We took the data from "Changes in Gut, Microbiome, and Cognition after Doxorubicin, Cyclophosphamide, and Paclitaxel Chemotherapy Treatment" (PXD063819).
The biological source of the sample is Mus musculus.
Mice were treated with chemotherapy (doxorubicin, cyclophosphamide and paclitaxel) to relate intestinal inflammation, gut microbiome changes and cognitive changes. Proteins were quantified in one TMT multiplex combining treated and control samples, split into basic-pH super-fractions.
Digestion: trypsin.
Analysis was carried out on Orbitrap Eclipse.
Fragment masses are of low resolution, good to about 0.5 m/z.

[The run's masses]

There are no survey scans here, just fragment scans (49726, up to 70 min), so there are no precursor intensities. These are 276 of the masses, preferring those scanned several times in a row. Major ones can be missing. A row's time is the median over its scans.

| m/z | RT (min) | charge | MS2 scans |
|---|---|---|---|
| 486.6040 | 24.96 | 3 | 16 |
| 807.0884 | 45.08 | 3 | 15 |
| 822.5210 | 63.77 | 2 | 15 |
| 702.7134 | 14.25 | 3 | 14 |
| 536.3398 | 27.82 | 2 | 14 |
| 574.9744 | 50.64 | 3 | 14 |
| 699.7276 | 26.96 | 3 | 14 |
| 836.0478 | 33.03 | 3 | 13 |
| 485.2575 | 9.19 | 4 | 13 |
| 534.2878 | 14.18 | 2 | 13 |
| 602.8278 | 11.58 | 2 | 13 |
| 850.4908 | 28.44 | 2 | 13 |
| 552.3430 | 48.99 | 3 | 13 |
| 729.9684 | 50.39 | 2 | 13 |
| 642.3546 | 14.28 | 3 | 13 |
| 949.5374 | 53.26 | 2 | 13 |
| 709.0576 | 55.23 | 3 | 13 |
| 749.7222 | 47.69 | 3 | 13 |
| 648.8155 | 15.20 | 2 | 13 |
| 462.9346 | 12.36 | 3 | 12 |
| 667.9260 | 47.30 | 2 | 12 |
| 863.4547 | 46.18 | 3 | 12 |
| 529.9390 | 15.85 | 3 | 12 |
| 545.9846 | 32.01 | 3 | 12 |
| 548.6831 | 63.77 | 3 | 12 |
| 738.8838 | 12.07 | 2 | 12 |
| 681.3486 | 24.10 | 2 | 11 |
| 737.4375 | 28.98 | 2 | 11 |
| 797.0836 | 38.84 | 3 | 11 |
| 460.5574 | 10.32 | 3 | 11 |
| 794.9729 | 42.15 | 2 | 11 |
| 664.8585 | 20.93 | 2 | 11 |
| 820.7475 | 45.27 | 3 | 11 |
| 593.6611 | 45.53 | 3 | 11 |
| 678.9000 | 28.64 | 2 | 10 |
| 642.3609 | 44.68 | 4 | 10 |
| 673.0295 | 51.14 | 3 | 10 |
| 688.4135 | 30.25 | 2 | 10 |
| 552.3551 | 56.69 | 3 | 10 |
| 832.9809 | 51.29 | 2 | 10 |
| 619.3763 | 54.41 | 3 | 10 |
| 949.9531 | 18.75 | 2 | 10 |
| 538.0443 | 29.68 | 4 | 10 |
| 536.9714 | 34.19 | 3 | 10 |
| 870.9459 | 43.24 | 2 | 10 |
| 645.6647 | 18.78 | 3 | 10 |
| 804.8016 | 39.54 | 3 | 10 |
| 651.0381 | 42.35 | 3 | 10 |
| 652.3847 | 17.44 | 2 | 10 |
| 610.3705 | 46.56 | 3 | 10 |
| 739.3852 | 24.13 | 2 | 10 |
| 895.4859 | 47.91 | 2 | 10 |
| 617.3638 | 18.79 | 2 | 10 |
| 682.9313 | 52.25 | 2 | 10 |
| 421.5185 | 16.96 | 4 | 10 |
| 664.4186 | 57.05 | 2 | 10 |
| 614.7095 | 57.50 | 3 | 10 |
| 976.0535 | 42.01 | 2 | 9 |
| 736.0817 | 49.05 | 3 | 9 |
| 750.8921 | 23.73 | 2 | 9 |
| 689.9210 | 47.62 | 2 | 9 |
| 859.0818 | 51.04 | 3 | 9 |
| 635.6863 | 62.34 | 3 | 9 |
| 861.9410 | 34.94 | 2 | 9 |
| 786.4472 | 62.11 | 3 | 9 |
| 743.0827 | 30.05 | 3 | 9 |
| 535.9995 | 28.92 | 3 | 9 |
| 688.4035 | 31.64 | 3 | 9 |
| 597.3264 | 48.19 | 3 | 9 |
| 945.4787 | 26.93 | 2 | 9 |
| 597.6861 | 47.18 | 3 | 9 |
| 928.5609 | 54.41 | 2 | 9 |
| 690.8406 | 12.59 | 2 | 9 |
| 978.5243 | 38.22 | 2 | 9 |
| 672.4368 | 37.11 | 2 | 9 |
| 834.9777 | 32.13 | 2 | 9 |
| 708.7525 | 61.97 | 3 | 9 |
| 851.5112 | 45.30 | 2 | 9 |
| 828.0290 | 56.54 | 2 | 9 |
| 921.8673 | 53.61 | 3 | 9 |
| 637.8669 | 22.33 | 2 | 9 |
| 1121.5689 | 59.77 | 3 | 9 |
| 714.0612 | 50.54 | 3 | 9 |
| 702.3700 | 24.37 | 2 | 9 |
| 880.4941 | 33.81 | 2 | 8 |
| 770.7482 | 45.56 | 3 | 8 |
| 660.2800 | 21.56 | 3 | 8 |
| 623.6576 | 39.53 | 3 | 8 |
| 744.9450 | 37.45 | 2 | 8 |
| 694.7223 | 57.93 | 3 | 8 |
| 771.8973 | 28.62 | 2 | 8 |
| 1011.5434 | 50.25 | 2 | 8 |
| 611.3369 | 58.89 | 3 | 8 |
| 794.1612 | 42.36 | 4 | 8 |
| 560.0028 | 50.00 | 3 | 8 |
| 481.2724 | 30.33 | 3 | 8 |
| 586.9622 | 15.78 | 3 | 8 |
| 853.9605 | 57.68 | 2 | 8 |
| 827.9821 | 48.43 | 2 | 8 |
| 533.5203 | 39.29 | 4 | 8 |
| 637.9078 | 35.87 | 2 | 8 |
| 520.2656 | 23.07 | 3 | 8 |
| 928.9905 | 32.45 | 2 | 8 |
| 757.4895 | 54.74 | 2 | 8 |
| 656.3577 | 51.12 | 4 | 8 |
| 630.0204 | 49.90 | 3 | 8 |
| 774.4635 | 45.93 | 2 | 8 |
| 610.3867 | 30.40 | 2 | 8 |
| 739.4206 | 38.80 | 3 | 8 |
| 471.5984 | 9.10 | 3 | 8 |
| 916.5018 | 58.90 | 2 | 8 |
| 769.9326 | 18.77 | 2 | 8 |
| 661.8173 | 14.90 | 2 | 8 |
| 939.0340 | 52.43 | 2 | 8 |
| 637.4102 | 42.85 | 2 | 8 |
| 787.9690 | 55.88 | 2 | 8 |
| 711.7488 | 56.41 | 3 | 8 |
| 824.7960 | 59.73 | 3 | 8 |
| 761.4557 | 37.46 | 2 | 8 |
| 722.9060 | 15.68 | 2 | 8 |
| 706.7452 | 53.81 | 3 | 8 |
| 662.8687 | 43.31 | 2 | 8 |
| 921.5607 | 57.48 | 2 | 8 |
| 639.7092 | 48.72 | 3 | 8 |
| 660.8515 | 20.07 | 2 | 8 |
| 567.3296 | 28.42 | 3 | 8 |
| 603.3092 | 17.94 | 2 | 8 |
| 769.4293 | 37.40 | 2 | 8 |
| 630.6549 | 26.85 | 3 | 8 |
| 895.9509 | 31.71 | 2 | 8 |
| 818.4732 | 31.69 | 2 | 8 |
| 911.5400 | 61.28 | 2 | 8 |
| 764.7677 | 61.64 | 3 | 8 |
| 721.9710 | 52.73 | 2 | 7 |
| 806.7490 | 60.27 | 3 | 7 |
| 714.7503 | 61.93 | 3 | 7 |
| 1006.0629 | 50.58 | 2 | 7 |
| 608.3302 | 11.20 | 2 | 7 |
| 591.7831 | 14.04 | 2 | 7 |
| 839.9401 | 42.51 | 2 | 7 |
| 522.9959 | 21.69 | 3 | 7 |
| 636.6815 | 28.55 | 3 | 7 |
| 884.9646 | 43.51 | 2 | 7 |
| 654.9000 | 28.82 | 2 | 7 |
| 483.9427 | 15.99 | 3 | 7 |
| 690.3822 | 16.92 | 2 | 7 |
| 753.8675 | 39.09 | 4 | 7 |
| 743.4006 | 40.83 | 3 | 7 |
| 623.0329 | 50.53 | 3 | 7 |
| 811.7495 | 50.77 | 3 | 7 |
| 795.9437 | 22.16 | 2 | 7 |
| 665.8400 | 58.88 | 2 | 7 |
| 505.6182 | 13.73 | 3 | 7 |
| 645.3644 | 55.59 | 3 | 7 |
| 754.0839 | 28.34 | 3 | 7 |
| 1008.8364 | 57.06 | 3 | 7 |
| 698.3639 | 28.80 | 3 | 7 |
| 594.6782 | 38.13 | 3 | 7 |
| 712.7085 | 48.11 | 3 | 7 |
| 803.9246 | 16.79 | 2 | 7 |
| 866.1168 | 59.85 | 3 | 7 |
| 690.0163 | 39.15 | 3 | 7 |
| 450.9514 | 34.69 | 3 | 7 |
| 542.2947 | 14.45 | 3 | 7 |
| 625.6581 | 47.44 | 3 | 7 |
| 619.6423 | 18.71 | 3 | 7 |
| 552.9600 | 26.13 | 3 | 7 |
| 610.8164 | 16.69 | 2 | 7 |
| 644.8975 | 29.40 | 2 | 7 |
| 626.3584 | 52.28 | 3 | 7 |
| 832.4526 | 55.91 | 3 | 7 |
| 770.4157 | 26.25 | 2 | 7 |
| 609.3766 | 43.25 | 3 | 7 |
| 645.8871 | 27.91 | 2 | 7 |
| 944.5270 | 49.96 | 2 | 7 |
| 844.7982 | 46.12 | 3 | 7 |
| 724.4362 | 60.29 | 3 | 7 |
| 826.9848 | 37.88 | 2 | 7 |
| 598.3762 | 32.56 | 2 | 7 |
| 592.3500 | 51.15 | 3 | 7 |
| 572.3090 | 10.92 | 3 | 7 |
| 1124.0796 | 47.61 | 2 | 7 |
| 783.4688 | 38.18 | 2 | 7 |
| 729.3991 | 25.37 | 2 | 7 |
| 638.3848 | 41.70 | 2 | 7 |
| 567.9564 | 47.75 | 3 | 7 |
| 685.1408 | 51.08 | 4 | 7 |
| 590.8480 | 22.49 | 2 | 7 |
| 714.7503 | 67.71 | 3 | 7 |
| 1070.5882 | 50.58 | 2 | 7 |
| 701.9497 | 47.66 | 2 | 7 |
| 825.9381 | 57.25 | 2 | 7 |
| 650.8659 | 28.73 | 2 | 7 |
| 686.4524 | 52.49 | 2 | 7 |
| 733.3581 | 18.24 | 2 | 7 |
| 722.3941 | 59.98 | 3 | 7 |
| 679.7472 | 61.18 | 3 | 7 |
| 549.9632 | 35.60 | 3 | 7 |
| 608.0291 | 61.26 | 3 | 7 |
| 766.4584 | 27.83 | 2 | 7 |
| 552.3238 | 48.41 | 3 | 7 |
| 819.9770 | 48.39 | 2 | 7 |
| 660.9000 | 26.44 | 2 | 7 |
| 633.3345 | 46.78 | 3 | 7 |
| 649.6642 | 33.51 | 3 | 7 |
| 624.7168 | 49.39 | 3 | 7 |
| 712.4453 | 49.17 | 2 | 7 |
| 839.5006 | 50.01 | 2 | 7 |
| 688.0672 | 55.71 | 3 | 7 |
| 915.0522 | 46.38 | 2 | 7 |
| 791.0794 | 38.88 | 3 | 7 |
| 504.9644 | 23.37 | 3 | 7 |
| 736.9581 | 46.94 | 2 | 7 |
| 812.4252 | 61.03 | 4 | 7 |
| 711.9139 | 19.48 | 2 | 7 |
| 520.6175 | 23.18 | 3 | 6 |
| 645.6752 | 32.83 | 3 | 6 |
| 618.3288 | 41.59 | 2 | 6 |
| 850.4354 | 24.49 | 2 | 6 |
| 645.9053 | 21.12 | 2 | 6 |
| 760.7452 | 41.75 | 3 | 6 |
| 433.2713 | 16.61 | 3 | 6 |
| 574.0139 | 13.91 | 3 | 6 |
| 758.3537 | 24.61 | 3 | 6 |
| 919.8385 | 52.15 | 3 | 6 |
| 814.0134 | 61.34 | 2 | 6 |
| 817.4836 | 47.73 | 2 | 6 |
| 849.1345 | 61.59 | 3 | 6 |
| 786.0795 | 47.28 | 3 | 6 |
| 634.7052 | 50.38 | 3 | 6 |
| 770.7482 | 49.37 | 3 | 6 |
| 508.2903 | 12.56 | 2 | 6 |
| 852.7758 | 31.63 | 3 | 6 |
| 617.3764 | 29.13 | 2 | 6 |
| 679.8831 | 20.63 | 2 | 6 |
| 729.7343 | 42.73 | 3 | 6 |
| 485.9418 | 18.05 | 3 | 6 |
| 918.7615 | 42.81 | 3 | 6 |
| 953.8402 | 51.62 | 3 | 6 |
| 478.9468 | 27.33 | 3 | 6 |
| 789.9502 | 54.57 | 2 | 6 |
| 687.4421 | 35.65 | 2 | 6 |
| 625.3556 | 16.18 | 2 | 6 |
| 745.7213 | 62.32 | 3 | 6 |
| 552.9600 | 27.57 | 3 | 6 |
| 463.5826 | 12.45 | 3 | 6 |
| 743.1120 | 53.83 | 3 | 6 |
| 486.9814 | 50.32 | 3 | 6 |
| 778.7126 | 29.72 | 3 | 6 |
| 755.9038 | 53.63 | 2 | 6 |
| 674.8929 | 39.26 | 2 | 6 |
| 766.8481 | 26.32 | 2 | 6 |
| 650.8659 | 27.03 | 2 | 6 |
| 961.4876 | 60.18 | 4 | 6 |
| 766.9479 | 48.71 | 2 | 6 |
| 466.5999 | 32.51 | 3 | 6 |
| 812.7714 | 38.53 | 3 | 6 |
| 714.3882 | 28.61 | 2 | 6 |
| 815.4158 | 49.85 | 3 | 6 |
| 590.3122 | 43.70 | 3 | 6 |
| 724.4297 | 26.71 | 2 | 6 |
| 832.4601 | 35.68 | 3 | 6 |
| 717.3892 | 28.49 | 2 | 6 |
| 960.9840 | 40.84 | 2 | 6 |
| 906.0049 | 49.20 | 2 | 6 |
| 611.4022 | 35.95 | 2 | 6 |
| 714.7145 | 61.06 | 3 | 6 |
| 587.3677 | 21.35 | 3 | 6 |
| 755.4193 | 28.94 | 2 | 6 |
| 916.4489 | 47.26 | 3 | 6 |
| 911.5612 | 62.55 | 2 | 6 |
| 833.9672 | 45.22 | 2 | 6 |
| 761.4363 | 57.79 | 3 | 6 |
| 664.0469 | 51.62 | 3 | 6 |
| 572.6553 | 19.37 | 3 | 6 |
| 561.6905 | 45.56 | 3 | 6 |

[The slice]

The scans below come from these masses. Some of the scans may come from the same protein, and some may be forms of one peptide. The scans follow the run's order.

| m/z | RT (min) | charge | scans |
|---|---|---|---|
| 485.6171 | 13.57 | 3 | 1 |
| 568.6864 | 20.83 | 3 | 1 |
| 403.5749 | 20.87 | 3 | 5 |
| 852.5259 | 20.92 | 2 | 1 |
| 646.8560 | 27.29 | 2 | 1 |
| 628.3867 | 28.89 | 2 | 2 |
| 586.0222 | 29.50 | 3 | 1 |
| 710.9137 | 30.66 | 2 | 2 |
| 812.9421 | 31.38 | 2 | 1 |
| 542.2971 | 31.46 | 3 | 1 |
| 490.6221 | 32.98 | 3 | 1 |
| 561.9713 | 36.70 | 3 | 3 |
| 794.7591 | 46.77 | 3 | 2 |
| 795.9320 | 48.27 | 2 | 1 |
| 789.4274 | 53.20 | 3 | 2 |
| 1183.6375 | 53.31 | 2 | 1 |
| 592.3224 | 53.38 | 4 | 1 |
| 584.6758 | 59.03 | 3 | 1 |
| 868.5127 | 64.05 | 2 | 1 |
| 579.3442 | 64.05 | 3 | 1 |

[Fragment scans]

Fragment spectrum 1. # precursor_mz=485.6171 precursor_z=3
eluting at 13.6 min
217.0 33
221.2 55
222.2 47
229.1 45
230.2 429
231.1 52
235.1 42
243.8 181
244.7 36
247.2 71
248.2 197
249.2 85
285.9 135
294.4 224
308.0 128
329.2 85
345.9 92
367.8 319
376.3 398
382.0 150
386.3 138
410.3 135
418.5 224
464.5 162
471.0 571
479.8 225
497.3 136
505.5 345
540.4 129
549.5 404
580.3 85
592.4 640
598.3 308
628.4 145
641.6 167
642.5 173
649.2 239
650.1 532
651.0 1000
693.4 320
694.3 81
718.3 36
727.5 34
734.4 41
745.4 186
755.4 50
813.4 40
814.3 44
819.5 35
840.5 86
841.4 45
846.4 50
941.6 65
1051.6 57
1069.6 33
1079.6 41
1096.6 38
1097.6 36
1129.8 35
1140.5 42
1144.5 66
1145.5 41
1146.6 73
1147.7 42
Interpreted peaks: y1 (376.3), b4++ (382.0), b1 (386.3), p-H2O+++ (479.8), b2-NH3 (497.3), y2 (505.5), b7++ (540.4), y3 (592.4), b3-NH3 (598.3), y4 (693.4), y4 M+1 (694.3), b4-NH3 (745.4), y5 (840.5), y5 M+1 (841.4), y6 (941.6), y7 (1069.6), b7 (1079.6)
Putative peptide: [+229.1629]-RQTFTSEK[+229.1629]
Match confidence: 99%

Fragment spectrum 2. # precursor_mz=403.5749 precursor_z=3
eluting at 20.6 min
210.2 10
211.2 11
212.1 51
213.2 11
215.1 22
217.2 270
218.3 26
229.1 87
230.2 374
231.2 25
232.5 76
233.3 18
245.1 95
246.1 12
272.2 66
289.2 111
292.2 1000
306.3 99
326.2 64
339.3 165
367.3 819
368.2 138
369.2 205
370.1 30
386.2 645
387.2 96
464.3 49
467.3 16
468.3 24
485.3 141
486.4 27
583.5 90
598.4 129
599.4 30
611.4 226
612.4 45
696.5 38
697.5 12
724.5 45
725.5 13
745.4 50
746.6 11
Interpreted peaks: y2-NH3 (215.1), y3-NH3 (272.2), y3 (289.2), b3++ (306.3), a1 (339.3), b1 (367.3), b1 M+1 (368.2), y4-NH3 (369.2), y4-NH3 M+1 (370.1), y4 (386.2), y4 M+1 (387.2), b2 (464.3), y5 (485.3), y5 M+1 (486.4), y6 (598.4), y6 M+1 (599.4), b3 (611.4), b3 M+1 (612.4), b4 (724.5), b4 M+1 (725.5), y7 (745.4)
Putative peptide: [+229.1629]-HPFIVPGGR
Match confidence: 99%

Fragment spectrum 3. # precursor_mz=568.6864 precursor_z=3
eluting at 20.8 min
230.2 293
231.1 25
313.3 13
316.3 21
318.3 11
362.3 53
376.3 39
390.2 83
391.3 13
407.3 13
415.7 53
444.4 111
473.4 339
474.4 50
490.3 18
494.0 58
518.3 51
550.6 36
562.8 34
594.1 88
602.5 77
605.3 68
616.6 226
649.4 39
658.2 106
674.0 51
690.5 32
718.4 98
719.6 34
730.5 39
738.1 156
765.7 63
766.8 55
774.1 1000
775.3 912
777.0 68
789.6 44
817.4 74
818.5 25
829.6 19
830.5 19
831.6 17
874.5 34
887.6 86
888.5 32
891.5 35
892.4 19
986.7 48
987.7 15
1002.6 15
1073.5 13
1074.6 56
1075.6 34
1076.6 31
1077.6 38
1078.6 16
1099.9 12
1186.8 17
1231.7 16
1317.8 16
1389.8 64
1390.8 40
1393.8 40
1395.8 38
Interpreted peaks: a1 (362.3), y1 (376.3), b1 (390.2), b1 M+1 (391.3), y4++ (444.4), y2 (473.4), y2 M+1 (474.4), y5++ (494.0), b2 (518.3), y6++ (550.6), y7++ (594.1), b3 (605.3), b7++ (616.6), y8++ (658.2), b4 (718.4), b4 M+1 (719.6), b5 (817.4), b5 M+1 (818.5), b6 (874.5), y4 (887.6), y4 M+1 (888.5), y5 (986.7), y5 M+1 (987.7), y6 (1099.9), y7 (1186.8), b7 (1231.7)
Putative peptide: [+229.1629]-C[+57.0215]QSLVGK[+229.1629]PK[+229.1629]
Match confidence: 99%

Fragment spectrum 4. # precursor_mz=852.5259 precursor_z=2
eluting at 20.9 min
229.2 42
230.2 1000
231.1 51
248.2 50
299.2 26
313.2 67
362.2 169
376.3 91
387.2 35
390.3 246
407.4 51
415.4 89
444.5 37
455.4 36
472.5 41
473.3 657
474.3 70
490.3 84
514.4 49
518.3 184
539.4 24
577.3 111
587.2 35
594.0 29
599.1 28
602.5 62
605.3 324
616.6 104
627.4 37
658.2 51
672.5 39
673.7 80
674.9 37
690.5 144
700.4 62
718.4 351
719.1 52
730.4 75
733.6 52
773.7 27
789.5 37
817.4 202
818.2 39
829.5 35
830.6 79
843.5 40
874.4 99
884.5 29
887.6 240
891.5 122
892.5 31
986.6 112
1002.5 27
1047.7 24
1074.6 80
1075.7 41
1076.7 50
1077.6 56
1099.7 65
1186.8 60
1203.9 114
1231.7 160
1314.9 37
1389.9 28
The same neutral mass as scan 3, in a different charge state and at about the same time. The peaks in common include that scan's y1, y2, y4, y4++, y5, y6, y7 and y7++.
Interpreted peaks: a1 (362.2), y1 (376.3), b1 (390.3), y4++ (444.5), y2-H2O (455.4), y2 (473.3), y2 M+1 (474.3), a2 (490.3), b2 (518.3), a3 (577.3), b3-H2O (587.2), y7++ (594.0), b3 (605.3), b7++ (616.6), a4 (690.5), b4-H2O (700.4), b4 (718.4), a5 (789.5), b5 (817.4), y3 (830.6), p-H2O++ (843.5), b6 (874.4), y4 (887.6), y5 (986.6), y6 (1099.7), y7 (1186.8), b7 (1231.7), y8 (1314.9)
Putative peptide: [+229.1629]-C[+57.0215]QSLVGK[+229.1629]PK[+229.1629]
Match confidence: 99%

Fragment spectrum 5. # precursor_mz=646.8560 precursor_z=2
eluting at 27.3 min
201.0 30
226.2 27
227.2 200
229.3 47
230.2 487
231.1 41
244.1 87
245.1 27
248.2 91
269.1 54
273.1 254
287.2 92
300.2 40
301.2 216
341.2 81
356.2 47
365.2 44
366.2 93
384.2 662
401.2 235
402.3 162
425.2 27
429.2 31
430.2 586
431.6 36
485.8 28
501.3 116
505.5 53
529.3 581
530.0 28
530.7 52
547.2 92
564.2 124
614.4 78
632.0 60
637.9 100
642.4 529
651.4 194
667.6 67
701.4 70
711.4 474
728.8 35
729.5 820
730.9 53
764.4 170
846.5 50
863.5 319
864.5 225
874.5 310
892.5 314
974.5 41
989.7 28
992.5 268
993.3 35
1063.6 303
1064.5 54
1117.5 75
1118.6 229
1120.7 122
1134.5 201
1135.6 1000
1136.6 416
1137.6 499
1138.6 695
Interpreted peaks: a1 (273.1), y2-NH3 (287.2), b1 (301.2), y3-NH3 (384.2), y3 (401.2), b2 (430.2), a3 (501.3), b3 (529.3), y4-NH3 (547.2), y4 (564.2), a4 (614.4), p-H2O++ (637.9), b4 (642.4), y5 (651.4), a5 (701.4), b5 (729.5), y6 (764.4), y7 (863.5), y7 M+1 (864.5), b6-H2O (874.5), b6 (892.5), y8-H2O (974.5), b7 (989.7), y8 (992.5), y8 M+1 (993.3), b8 (1118.6)
Putative peptide: [+229.1629]-AEVLSYPER
Match confidence: 99%

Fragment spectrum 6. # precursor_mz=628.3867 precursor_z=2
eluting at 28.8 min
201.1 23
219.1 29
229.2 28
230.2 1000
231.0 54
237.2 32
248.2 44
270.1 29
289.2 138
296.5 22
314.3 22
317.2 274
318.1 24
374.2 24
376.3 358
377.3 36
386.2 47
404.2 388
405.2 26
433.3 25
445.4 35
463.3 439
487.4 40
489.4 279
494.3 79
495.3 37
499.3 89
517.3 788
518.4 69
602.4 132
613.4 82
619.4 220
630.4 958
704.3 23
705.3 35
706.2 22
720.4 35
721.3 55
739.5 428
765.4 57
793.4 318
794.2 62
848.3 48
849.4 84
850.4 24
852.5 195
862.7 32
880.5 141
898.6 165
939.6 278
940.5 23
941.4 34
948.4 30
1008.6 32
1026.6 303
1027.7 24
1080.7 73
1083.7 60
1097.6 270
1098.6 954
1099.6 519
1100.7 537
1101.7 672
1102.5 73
Interpreted peaks: a1 (289.2), b1 (317.2), y1 or a2 (376.3), b2-H2O (386.2), b2 (404.2), b2 M+1 (405.2), y2 (463.3), a3 (489.4), b3-H2O (499.3), b3 (517.3), b3 M+1 (518.4), a4 (602.4), b4-NH3 (613.4), p-H2O++ (619.4), b4 (630.4), y4 (739.5), b5 (793.4), b5 M+1 (794.2), y5 (852.5), b6 (880.5), y6 (939.6), y6 M+1 (940.5)
Putative peptide: [+229.1629]-SSLIYSK[+229.1629]
Match confidence: 99%

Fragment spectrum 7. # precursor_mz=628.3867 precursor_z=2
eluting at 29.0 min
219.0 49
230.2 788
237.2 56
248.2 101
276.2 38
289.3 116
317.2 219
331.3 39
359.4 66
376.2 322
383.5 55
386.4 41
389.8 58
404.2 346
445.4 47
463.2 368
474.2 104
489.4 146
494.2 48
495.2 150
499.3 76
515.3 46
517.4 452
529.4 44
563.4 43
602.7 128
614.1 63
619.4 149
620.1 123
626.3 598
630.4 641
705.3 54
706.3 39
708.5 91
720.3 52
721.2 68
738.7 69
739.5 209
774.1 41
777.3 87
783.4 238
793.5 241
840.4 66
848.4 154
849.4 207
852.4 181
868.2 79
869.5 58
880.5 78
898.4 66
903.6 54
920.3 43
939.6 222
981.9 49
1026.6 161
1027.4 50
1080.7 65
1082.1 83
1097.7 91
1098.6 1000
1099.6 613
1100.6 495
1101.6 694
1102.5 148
The same precursor as scan 6 and at about the same time. Recurring here: that scan's b3, b4, b5, b6, y2, y4, y5 and y6.
Interpreted peaks: a1 (289.3), b1 (317.2), y1-NH3 (359.4), y1 or a2 (376.2), b2-H2O (386.4), b2 (404.2), y2-H2O (445.4), y2 (463.2), a3 (489.4), b3-H2O (499.3), b3 (517.4), p-H2O++ (619.4), y3 (626.3), b4 (630.4), y4 (739.5), b5 (793.5), y5 (852.4), b6 (880.5), y6 (939.6)
Putative peptide: [+229.1629]-SSLIYSK[+229.1629]
Match confidence: 99%

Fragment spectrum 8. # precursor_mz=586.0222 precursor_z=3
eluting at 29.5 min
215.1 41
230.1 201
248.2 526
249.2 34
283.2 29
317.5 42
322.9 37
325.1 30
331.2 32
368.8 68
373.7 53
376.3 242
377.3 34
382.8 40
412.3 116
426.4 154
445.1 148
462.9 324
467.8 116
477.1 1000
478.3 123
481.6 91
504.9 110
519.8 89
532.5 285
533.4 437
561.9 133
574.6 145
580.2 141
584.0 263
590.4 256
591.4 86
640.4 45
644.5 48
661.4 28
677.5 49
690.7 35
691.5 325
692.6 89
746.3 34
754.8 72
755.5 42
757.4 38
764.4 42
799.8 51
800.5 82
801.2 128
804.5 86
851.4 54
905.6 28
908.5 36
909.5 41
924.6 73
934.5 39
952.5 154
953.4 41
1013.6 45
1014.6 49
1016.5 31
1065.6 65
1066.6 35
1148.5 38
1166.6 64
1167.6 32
Interpreted peaks: y1 (376.3), y2 (477.1), b7++ (533.4), p-H2O+++ (580.2), y8++ (584.0), b3 (590.4), b3 M+1 (591.4), b9++ (640.4), b4 (677.5), y8 (1166.6), y8 M+1 (1167.6)
Putative peptide: [+229.1629]-FNVSLIYGRTK[+229.1629]
Match confidence: 99%

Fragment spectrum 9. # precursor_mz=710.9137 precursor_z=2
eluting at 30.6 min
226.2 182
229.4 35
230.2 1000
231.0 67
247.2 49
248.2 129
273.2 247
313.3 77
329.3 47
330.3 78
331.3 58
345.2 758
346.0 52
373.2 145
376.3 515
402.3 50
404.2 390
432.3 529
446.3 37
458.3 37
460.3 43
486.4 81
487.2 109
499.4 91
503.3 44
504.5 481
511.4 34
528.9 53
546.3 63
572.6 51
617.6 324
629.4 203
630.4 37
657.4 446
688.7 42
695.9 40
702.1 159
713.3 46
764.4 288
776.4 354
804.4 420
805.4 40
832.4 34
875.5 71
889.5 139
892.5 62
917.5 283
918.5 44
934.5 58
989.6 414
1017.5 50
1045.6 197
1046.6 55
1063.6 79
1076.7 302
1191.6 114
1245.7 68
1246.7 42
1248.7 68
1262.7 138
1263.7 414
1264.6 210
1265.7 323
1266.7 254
Interpreted peaks: b1 (345.2), y1 (376.3), a2 (404.2), b2 (432.3), y2-H2O (486.4), y2 (504.5), b3-H2O (511.4), y3 (617.6), a4 (629.4), b4 (657.4), p-H2O++ (702.1), y4 (764.4), b5 (804.4), b5 M+1 (805.4), y5-NH3 (875.5), a6 (889.5), y5 (892.5), b6 (917.5), b6 M+1 (918.5), y6 (989.6), a7 (1017.5), b7 (1045.6), b7 M+1 (1046.6), y7 (1076.7)
Putative peptide: [+229.1629]-DSPQFLQK[+229.1629]
Match confidence: 99%

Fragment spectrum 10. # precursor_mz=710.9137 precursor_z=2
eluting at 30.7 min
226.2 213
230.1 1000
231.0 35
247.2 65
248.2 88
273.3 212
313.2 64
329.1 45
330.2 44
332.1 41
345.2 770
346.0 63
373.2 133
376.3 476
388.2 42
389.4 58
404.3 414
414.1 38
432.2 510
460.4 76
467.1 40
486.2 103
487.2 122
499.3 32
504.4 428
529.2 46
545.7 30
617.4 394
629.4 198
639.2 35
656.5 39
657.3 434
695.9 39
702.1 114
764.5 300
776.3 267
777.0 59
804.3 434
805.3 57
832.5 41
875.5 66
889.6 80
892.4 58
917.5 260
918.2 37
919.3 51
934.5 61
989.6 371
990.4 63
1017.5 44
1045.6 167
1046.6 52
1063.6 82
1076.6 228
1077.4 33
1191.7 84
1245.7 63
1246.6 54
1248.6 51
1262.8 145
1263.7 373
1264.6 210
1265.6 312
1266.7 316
Same precursor as scan 9 and at about the same time. Recurring here: that scan's b7, y1, y2, y3, y4, y5, y6 and y7.
Interpreted peaks: b1 (345.2), y1 (376.3), a2 (404.3), b2-H2O (414.1), b2 (432.2), y2-H2O (486.2), y2 (504.4), b3 (529.2), y3 (617.4), a4 (629.4), b4-H2O (639.2), b4 (657.3), p-H2O++ (702.1), y4 (764.5), a5 (776.3), b5 (804.3), b5 M+1 (805.3), y5-NH3 (875.5), a6 (889.6), y5 (892.4), b6 (917.5), y6 (989.6), y6 M+1 (990.4), a7 (1017.5), b7 (1045.6), b7 M+1 (1046.6), y7 (1076.6), y7 M+1 (1077.4)
Putative peptide: [+229.1629]-DSPQFLQK[+229.1629]
Match confidence: 99%

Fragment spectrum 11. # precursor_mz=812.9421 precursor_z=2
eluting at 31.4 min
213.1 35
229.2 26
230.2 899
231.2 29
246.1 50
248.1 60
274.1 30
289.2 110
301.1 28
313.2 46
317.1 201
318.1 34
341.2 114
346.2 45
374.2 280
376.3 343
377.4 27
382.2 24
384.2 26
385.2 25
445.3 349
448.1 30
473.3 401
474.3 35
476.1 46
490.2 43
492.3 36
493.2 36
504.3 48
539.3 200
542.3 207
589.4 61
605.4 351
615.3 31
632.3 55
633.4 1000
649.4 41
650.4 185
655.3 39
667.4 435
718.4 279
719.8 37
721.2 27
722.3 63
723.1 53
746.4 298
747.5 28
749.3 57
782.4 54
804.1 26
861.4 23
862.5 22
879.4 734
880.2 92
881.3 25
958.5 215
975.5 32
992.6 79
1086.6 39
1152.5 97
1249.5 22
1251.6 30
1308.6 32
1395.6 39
Interpreted peaks: a1 (289.2), b1 (317.1), a2 (346.2), b2 (374.2), y1 (376.3), y1 M+1 (377.4), a3 (445.3), b3 (473.3), b3 M+1 (474.3), y2 (539.3), a4 (605.4), b4-H2O (615.3), b4 (633.4), y3-H2O (649.4), y3-NH3 (650.4), y3 (667.4), a5 (718.4), b5 (746.4), b5 M+1 (747.5), y4 (782.4), p-H2O++ (804.1), y5-H2O (861.4), y5 (879.4), y5 M+1 (880.2), b7 (958.5), y6-NH3 (975.5), y6 (992.6), b8 (1086.6), y7 (1152.5), b9 (1249.5), y8 (1251.6), y9 (1308.6)
Putative peptide: [+229.1629]-SGVC[+57.0215]IPDQYK[+229.1629]
Match confidence: 99%

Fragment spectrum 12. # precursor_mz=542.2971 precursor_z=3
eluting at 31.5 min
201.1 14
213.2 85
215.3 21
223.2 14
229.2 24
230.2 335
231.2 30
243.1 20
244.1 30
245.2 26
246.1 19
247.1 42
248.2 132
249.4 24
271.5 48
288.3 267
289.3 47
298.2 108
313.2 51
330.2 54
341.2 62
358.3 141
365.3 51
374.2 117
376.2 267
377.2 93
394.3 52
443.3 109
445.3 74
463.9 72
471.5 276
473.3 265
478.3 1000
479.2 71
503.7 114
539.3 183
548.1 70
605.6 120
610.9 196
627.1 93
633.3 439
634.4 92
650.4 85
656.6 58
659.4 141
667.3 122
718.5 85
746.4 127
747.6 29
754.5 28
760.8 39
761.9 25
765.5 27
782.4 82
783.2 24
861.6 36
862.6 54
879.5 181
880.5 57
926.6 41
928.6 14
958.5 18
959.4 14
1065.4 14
The same neutral mass as scan 11, in a different charge state and at about the same time. The peaks in common include scan 11's b4, b5, b7, y1, y2, y3, y4 and y5.
Interpreted peaks: y1-H2O (358.3), b2 (374.2), y1 (376.2), y1 M+1 (377.2), a3 (445.3), b3 (473.3), y2 (539.3), b4 (633.3), b4 M+1 (634.4), y3-NH3 (650.4), y3 (667.3), b5 (746.4), b5 M+1 (747.6), y4 (782.4), y4 M+1 (783.2), y5 (879.5), y5 M+1 (880.5), b7 (958.5)
Putative peptide: [+229.1629]-SGVC[+57.0215]IPDQYK[+229.1629]
Match confidence: 99%

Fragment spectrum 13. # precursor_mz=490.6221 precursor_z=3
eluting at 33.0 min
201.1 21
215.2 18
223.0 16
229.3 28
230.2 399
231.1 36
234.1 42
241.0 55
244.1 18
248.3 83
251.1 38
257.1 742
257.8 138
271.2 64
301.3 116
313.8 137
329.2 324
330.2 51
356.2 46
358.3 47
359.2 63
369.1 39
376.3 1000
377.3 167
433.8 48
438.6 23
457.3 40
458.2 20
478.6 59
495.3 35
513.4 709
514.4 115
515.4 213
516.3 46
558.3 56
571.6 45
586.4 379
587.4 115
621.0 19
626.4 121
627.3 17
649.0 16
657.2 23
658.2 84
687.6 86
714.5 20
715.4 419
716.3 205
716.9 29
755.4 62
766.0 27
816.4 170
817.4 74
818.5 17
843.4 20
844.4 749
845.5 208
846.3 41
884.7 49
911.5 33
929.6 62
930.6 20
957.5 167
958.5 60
Interpreted peaks: y2++ (257.1), a1 (301.3), b1 (329.2), y1 (376.3), y1 M+1 (377.3), y2-H2O (495.3), y2 (513.4), y2 M+1 (514.4), b2 (515.4), b2 M+1 (516.3), a3 (558.3), b3 (586.4), b3 M+1 (587.4), y3 (626.4), y3 M+1 (627.3), b4 (715.4), b4 M+1 (716.3), y4 (755.4), a5 (816.4), b5 (844.4), b5 M+1 (845.5), y5 (884.7), b6 (957.5), b6 M+1 (958.5)
Putative peptide: [+229.1629]-VWAEELHK[+229.1629]
Match confidence: 99%

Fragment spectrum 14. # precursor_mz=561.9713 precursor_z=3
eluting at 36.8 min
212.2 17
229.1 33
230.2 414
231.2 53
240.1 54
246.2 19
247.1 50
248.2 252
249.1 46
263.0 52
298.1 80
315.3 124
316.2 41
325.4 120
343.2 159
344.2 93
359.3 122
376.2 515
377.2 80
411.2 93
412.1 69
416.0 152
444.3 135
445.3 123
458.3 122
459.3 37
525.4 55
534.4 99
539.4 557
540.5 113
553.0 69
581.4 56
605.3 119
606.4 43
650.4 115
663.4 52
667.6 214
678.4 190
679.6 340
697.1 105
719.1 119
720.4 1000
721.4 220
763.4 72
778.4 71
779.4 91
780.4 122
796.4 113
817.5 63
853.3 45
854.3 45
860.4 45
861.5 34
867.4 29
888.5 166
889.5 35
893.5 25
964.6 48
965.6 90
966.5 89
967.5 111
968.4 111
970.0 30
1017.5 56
Interpreted peaks: b1 (359.3), y1 (376.2), y1 M+1 (377.2), b2 (458.3), b2 M+1 (459.3), y2 (539.4), b3 (605.3), b3 M+1 (606.4), y3-NH3 (650.4), y9++ (663.4), b4 (720.4), b4 M+1 (721.4), y4-H2O (778.4), y4-NH3 (779.4), y4 (796.4), b5 (817.5), y5 (867.4), b6 (888.5), b6 M+1 (889.5), y6 (964.6), b7 (1017.5)
Putative peptide: [+229.1629]-EVFDPAEQYK[+229.1629]
Match confidence: 99%

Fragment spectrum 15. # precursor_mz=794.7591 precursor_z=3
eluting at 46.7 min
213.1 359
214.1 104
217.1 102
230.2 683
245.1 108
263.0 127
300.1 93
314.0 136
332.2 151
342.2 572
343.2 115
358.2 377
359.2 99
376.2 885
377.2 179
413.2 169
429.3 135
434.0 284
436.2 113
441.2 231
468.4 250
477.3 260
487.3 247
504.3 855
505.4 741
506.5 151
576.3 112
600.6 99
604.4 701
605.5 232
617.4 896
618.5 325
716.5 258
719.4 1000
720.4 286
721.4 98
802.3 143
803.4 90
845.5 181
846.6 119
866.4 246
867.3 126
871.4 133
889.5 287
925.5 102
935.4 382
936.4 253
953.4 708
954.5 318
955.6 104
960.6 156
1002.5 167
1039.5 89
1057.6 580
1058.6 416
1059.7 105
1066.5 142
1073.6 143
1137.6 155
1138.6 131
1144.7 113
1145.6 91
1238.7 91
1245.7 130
Interpreted peaks: b1 (358.2), y1 (376.2), y1 M+1 (377.2), a2 (477.3), b2-H2O or y2-NH3 (487.3), y2 (504.3), a3 (576.3), b3 (604.4), b3 M+1 (605.5), y3 (617.4), y3 M+1 (618.5), y4 (716.5), b4 (719.4), b4 M+1 (720.4), y5 (845.5), y5 M+1 (846.6), b5 (866.4), b5 M+1 (867.3), a6 (925.5), b6-H2O (935.4), b6 (953.4), b6 M+1 (954.5), y6 (960.6), y7 (1057.6), y7 M+1 (1058.6), b7 (1066.5), b8 (1137.6), b8 M+1 (1138.6), y8 (1144.7), y8 M+1 (1145.6), b9 (1238.7), y9 (1245.7)
Putative peptide: [+229.1629]-QFVDM[+15.9949]SLATSPDEVLQK[+229.1629]
Match confidence: 99%

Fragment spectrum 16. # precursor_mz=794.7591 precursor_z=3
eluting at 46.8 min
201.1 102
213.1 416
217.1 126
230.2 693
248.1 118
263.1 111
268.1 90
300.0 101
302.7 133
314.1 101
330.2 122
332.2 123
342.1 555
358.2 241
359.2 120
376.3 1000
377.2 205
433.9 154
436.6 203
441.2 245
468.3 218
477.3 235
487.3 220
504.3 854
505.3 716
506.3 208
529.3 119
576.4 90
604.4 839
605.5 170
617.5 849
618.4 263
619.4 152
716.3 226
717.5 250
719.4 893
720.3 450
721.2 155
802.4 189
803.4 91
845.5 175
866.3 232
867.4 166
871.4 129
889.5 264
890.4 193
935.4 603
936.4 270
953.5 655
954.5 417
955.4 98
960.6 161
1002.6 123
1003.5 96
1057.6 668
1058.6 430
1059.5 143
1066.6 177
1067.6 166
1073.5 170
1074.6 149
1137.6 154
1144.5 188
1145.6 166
Same precursor as scan 15 and at about the same time. The peaks in common include that scan's y1, y2, y3, y4, y5, y6, y7 and y8.
Interpreted peaks: a1 (330.2), b1 (358.2), y1 (376.3), y1 M+1 (377.2), a2 (477.3), b2-H2O or y2-NH3 (487.3), y2 (504.3), y7++ (529.3), a3 (576.4), b3 (604.4), b3 M+1 (605.5), y3 (617.5), y3 M+1 (618.4), y4 (716.3), b4 (719.4), b4 M+1 (720.3), y5 (845.5), b5 (866.3), b5 M+1 (867.4), b6-H2O (935.4), b6 (953.5), b6 M+1 (954.5), y6 (960.6), y7 (1057.6), y7 M+1 (1058.6), b7 (1066.6), b8 (1137.6), y8 (1144.5), y8 M+1 (1145.6)
Putative peptide: [+229.1629]-QFVDM[+15.9949]SLATSPDEVLQK[+229.1629]
Match confidence: 99%

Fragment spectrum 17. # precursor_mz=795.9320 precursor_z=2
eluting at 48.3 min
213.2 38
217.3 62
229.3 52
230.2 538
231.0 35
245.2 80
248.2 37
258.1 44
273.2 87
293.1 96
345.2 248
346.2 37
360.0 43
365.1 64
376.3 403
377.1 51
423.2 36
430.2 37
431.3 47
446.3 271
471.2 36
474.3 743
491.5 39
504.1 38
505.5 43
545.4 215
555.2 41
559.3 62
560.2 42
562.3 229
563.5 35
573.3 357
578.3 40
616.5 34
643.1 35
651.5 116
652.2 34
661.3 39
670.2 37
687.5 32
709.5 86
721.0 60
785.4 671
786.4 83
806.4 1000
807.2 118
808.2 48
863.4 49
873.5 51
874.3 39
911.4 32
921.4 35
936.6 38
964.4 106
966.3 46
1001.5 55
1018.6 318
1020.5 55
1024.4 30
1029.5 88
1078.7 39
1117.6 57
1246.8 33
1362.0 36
Interpreted peaks: b1 (345.2), y1 (376.3), a2 (446.3), b2 (474.3), a3 or y2-NH3 (545.4), b3-H2O (555.2), y2 (562.3), b3 (573.3), b4 (670.2), y3 (709.5), b5 (785.4), b5 M+1 (786.4), y4 (806.4), y5 (921.4), y6 (1018.6), b7 (1029.5), y7 (1117.6), y8 (1246.8)
Putative peptide: [+229.1629]-DEVPDPFWK[+229.1629]
Match confidence: 99%

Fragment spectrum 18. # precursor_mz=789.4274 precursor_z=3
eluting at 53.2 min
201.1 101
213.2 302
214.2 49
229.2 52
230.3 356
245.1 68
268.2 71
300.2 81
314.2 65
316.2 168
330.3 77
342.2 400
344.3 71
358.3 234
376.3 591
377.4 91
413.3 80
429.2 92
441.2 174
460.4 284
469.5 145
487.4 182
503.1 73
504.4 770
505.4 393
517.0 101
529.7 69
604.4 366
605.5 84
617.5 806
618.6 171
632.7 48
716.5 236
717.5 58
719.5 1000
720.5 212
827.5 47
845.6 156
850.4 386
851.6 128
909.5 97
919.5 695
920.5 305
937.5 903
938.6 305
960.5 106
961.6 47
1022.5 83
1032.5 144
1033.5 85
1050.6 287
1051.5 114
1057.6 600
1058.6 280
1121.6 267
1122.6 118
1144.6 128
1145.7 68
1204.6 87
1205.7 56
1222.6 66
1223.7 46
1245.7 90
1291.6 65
Relative to scan 15, the neutral mass is about 16.00 Da lighter. Recurring here: scan 15's y2, y3, y4, y5, y6, y7, y8 and y9. Moved by the same mass: that scan's b5 to 850.4, b6 to 937.5, b7 to 1050.6, b8 to 1121.6, b9 to 1222.6.
Interpreted peaks: a1 (330.3), b1 (358.3), y1 (376.3), y1 M+1 (377.4), b6++ (469.5), y2-NH3 or b2-H2O (487.4), y2 (504.4), b3 (604.4), b3 M+1 (605.5), y3 (617.5), y3 M+1 (618.6), y4 (716.5), y4 M+1 (717.5), b4 (719.5), b4 M+1 (720.5), y5-H2O (827.5), y5 (845.6), b5 (850.4), b5 M+1 (851.6), a6 (909.5), b6-H2O (919.5), b6-H2O M+1 (920.5), b6 (937.5), b6 M+1 (938.6), y6 (960.5), y6 M+1 (961.6), b7-H2O (1032.5), b7 (1050.6), b7 M+1 (1051.5), y7 (1057.6), y7 M+1 (1058.6), b8 (1121.6), b8 M+1 (1122.6), y8 (1144.6), y8 M+1 (1145.7), b9-H2O (1204.6), b9-H2O M+1 (1205.7), b9 (1222.6), b9 M+1 (1223.7), y9 (1245.7), b10-H2O (1291.6)
Putative peptide: [+229.1629]-QFVDMSLATSPDEVLQK[+229.1629]
Match confidence: 99%

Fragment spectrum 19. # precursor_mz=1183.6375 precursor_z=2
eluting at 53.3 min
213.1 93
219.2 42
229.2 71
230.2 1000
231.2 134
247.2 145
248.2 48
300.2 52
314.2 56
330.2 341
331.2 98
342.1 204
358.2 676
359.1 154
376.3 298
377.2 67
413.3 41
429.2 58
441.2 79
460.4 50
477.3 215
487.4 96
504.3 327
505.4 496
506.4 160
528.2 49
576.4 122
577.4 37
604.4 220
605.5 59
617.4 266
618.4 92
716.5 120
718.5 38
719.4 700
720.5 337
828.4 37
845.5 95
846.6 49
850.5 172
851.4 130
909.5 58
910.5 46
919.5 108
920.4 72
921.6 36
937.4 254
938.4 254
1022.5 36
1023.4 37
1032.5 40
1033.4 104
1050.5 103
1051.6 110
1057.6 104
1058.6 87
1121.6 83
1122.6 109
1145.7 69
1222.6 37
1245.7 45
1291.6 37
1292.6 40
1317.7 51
The same neutral mass as scan 18, in a different charge state and at about the same time. The peaks in common include scan 18's b9, y1, y2, y3, y4, y5, y7 and y9.
Interpreted peaks: a1 (330.2), b1 (358.2), b1 M+1 (359.1), y1 (376.3), y1 M+1 (377.2), a2 (477.3), y2-NH3 or b2-H2O (487.4), y2 (504.3), b2 (505.4), b2 M+1 (506.4), a3 (576.4), b3 (604.4), b3 M+1 (605.5), y3 (617.4), y3 M+1 (618.4), y4 (716.5), b4 (719.4), b4 M+1 (720.5), y5 (845.5), y5 M+1 (846.6), b5 (850.5), a6 (909.5), b6-H2O (919.5), b6 (937.4), a7 (1022.5), b7-H2O (1032.5), b7-NH3 (1033.4), b7 (1050.5), y7 (1057.6), y7 M+1 (1058.6), b8 (1121.6), b9 (1222.6), y9 (1245.7), b10-H2O (1291.6), b10-NH3 (1292.6)
Putative peptide: [+229.1629]-QFVDMSLATSPDEVLQK[+229.1629]
Match confidence: 99%

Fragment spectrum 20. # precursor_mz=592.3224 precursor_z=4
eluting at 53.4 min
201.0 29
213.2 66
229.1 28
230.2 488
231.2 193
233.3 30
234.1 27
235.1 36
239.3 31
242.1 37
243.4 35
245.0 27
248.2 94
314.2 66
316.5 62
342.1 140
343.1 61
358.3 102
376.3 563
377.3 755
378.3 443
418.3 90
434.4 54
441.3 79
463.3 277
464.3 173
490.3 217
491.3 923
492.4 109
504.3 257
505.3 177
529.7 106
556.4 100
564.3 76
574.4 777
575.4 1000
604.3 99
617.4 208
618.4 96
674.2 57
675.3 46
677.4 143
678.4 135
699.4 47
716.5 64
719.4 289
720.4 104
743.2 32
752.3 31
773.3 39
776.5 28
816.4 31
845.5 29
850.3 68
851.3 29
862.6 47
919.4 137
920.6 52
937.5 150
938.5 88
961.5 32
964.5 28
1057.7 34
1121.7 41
Same neutral mass as scan 19, in a different charge state and at about the same time. The peaks in common include scan 19's b6, b8, y1, y2, y3, y4, y5 and y7.
Interpreted peaks: b1 (358.3), y1 (376.3), y2 (504.3), b3 (604.3), y3 (617.4), y3 M+1 (618.4), y4-NH3 (699.4), y4 (716.5), b4 (719.4), b4 M+1 (720.4), y5 (845.5), b5 (850.3), b5 M+1 (851.3), b6-H2O (919.4), b6 (937.5), b6 M+1 (938.5), y7 (1057.7), b8 (1121.7)
Putative peptide: [+229.1629]-QFVDMSLATSPDEVLQK[+229.1629]
Match confidence: 99%

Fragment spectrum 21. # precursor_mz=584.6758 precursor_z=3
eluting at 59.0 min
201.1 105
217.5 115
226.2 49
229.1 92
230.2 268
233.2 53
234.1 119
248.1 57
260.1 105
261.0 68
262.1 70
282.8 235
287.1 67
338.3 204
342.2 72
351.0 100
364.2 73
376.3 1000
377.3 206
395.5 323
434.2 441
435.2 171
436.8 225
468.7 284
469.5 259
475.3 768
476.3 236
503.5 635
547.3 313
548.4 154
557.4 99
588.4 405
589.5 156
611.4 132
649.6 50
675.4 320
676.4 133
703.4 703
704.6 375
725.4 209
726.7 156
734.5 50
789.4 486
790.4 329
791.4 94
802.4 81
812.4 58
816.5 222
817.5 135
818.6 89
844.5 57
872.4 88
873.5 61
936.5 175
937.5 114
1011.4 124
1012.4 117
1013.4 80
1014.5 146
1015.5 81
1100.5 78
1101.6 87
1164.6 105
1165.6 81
Interpreted peaks: b1 (287.1), b4++ (338.3), y1 (376.3), y1 M+1 (377.3), b5++ (395.5), b2 (434.2), b2 M+1 (435.2), b6++ (468.7), y2 (475.3), y2 M+1 (476.3), b3 (547.3), y3 (588.4), y3 M+1 (589.5), b4 (675.4), b4 M+1 (676.4), y4 (703.4), b5 (789.4), y5 (816.5), y5 M+1 (817.5), b6 (936.5), b6 M+1 (937.5), b8 (1164.6), b8 M+1 (1165.6)
Putative peptide: [+229.1629]-GM[+15.9949]LQNFLDLVK[+229.1629]
Match confidence: 99%

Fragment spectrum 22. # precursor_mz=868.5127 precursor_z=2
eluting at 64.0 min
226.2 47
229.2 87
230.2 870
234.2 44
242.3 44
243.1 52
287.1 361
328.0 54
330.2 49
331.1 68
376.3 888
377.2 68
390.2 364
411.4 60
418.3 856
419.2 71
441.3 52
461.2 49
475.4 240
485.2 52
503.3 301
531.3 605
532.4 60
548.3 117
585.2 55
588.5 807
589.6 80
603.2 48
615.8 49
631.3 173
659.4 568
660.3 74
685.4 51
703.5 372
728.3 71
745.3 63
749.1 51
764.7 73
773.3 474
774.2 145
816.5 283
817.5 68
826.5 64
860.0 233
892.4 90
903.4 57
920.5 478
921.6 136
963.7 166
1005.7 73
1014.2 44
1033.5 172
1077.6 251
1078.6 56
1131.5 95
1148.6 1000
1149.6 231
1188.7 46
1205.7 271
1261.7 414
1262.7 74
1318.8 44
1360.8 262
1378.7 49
Against scan 21, the neutral mass is about 15.99 Da lighter. Shared peaks include that scan's b1, y1, y2, y3, y4 and y5. Moved by the same mass: that scan's b2 to 418.3, b3 to 531.3, b4 to 659.4, b5 to 773.3, b6 to 920.5.
Interpreted peaks: b1 (287.1), y1 (376.3), y1 M+1 (377.2), a2 (390.2), b2 (418.3), b2 M+1 (419.2), y2 (475.4), a3 (503.3), b3 (531.3), b3 M+1 (532.4), y3 (588.5), y3 M+1 (589.6), a4 (631.3), b4 (659.4), b4 M+1 (660.3), y4-H2O (685.4), y4 (703.5), b5 (773.3), b5 M+1 (774.2), y5 (816.5), y5 M+1 (817.5), a6 (892.4), b6-NH3 (903.4), b6 (920.5), b6 M+1 (921.6), y6 (963.7), a7 (1005.7), b7 (1033.5), y7 (1077.6), y7 M+1 (1078.6), b8-NH3 (1131.5), b8 (1148.6), b8 M+1 (1149.6), y8-NH3 (1188.7), y8 (1205.7), b9 (1261.7), b9 M+1 (1262.7), y9 (1318.8), b10 (1360.8)
Putative peptide: [+229.1629]-GMLQNFLDLVK[+229.1629]
Match confidence: 99%

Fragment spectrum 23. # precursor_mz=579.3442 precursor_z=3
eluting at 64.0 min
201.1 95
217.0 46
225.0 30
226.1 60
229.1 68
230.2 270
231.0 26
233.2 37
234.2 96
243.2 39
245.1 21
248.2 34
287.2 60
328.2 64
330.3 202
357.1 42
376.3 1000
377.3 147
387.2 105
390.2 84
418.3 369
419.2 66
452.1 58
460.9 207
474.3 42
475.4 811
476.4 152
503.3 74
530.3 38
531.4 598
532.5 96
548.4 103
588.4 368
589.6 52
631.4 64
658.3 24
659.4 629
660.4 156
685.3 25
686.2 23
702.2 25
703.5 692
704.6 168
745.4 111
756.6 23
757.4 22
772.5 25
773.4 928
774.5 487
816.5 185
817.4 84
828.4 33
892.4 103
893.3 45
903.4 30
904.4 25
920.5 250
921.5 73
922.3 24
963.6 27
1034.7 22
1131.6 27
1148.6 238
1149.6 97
Same neutral mass as scan 22, in a different charge state and at about the same time. Recurring here: scan 22's b6, b8, y1, y2, y3, y4, y5 and y6.
Interpreted peaks: b1 (287.2), b4++ (330.3), y1 (376.3), y1 M+1 (377.3), b5++ (387.2), a2 (390.2), b2 (418.3), b2 M+1 (419.2), b6++ (460.9), y2 (475.4), y2 M+1 (476.4), a3 (503.3), y7-H2O++ (530.3), b3 (531.4), b3 M+1 (532.5), y3 (588.4), y3 M+1 (589.6), b4 (659.4), b4 M+1 (660.4), y4 (703.5), y4 M+1 (704.6), b5 (773.4), b5 M+1 (774.5), y5 (816.5), y5 M+1 (817.4), b6 (920.5), b6 M+1 (921.5), y6 (963.6), b8-NH3 (1131.6), b8 (1148.6), b8 M+1 (1149.6)
Putative peptide: [+229.1629]-GMLQNFLDLVK[+229.1629]
Match confidence: 99%

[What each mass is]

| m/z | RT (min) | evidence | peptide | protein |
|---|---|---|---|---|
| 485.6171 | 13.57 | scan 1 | [+229.1629]-RQTFTSEK[+229.1629] | Gcn1 |
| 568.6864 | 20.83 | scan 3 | [+229.1629]-C[+57.0215]QSLVGK[+229.1629]PK[+229.1629] | Casp6 |
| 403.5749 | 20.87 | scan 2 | [+229.1629]-HPFIVPGGR | Treh |
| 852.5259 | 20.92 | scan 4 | [+229.1629]-C[+57.0215]QSLVGK[+229.1629]PK[+229.1629] | Casp6 |
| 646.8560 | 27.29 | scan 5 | [+229.1629]-AEVLSYPER | Treh |
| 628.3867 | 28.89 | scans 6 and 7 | [+229.1629]-SSLIYSK[+229.1629] | Treh |
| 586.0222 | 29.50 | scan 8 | [+229.1629]-FNVSLIYGRTK[+229.1629] | Cfi |
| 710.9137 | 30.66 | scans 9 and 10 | [+229.1629]-DSPQFLQK[+229.1629] | Treh |
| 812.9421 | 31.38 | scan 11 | [+229.1629]-SGVC[+57.0215]IPDQYK[+229.1629] | Cfi |
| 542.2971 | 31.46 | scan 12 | [+229.1629]-SGVC[+57.0215]IPDQYK[+229.1629] | Cfi |
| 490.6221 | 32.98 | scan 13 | [+229.1629]-VWAEELHK[+229.1629] | Treh |
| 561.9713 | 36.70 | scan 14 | [+229.1629]-EVFDPAEQYK[+229.1629] | Casp6 |
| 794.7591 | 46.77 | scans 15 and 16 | [+229.1629]-QFVDM[+15.9949]SLATSPDEVLQK[+229.1629] | Treh |
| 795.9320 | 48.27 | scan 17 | [+229.1629]-DEVPDPFWK[+229.1629] | Dao |
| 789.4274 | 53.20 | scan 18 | [+229.1629]-QFVDMSLATSPDEVLQK[+229.1629] | Treh |
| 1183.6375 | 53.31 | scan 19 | [+229.1629]-QFVDMSLATSPDEVLQK[+229.1629] | Treh |
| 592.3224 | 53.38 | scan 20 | [+229.1629]-QFVDMSLATSPDEVLQK[+229.1629] | Treh |
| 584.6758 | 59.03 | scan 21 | [+229.1629]-GM[+15.9949]LQNFLDLVK[+229.1629] | Treh |
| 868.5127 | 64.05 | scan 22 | [+229.1629]-GMLQNFLDLVK[+229.1629] | Treh |
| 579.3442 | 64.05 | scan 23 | [+229.1629]-GMLQNFLDLVK[+229.1629] | Treh |

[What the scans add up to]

- Scans 2, 5, 6, 7, 9, 10, 13, 15, 16, 18, 19, 20, 21, 22 and 23: 7 peptides of Trehalase (Treh, Q9JLT2). These scans cover residues 50-66, 108-115, 123-130, 141-165 and 192-202 of its 576 residues.
- Scans 3, 4 and 14: 2 peptides of Caspase-6 (Casp6, O08738). These scans cover residues 12-21 and 131-139 of its 276 residues.
- Scans 8, 11 and 12: 2 peptides of Complement factor I (Cfi, Q61129). These scans cover residues 115-125 and 273-282 of its 603 residues.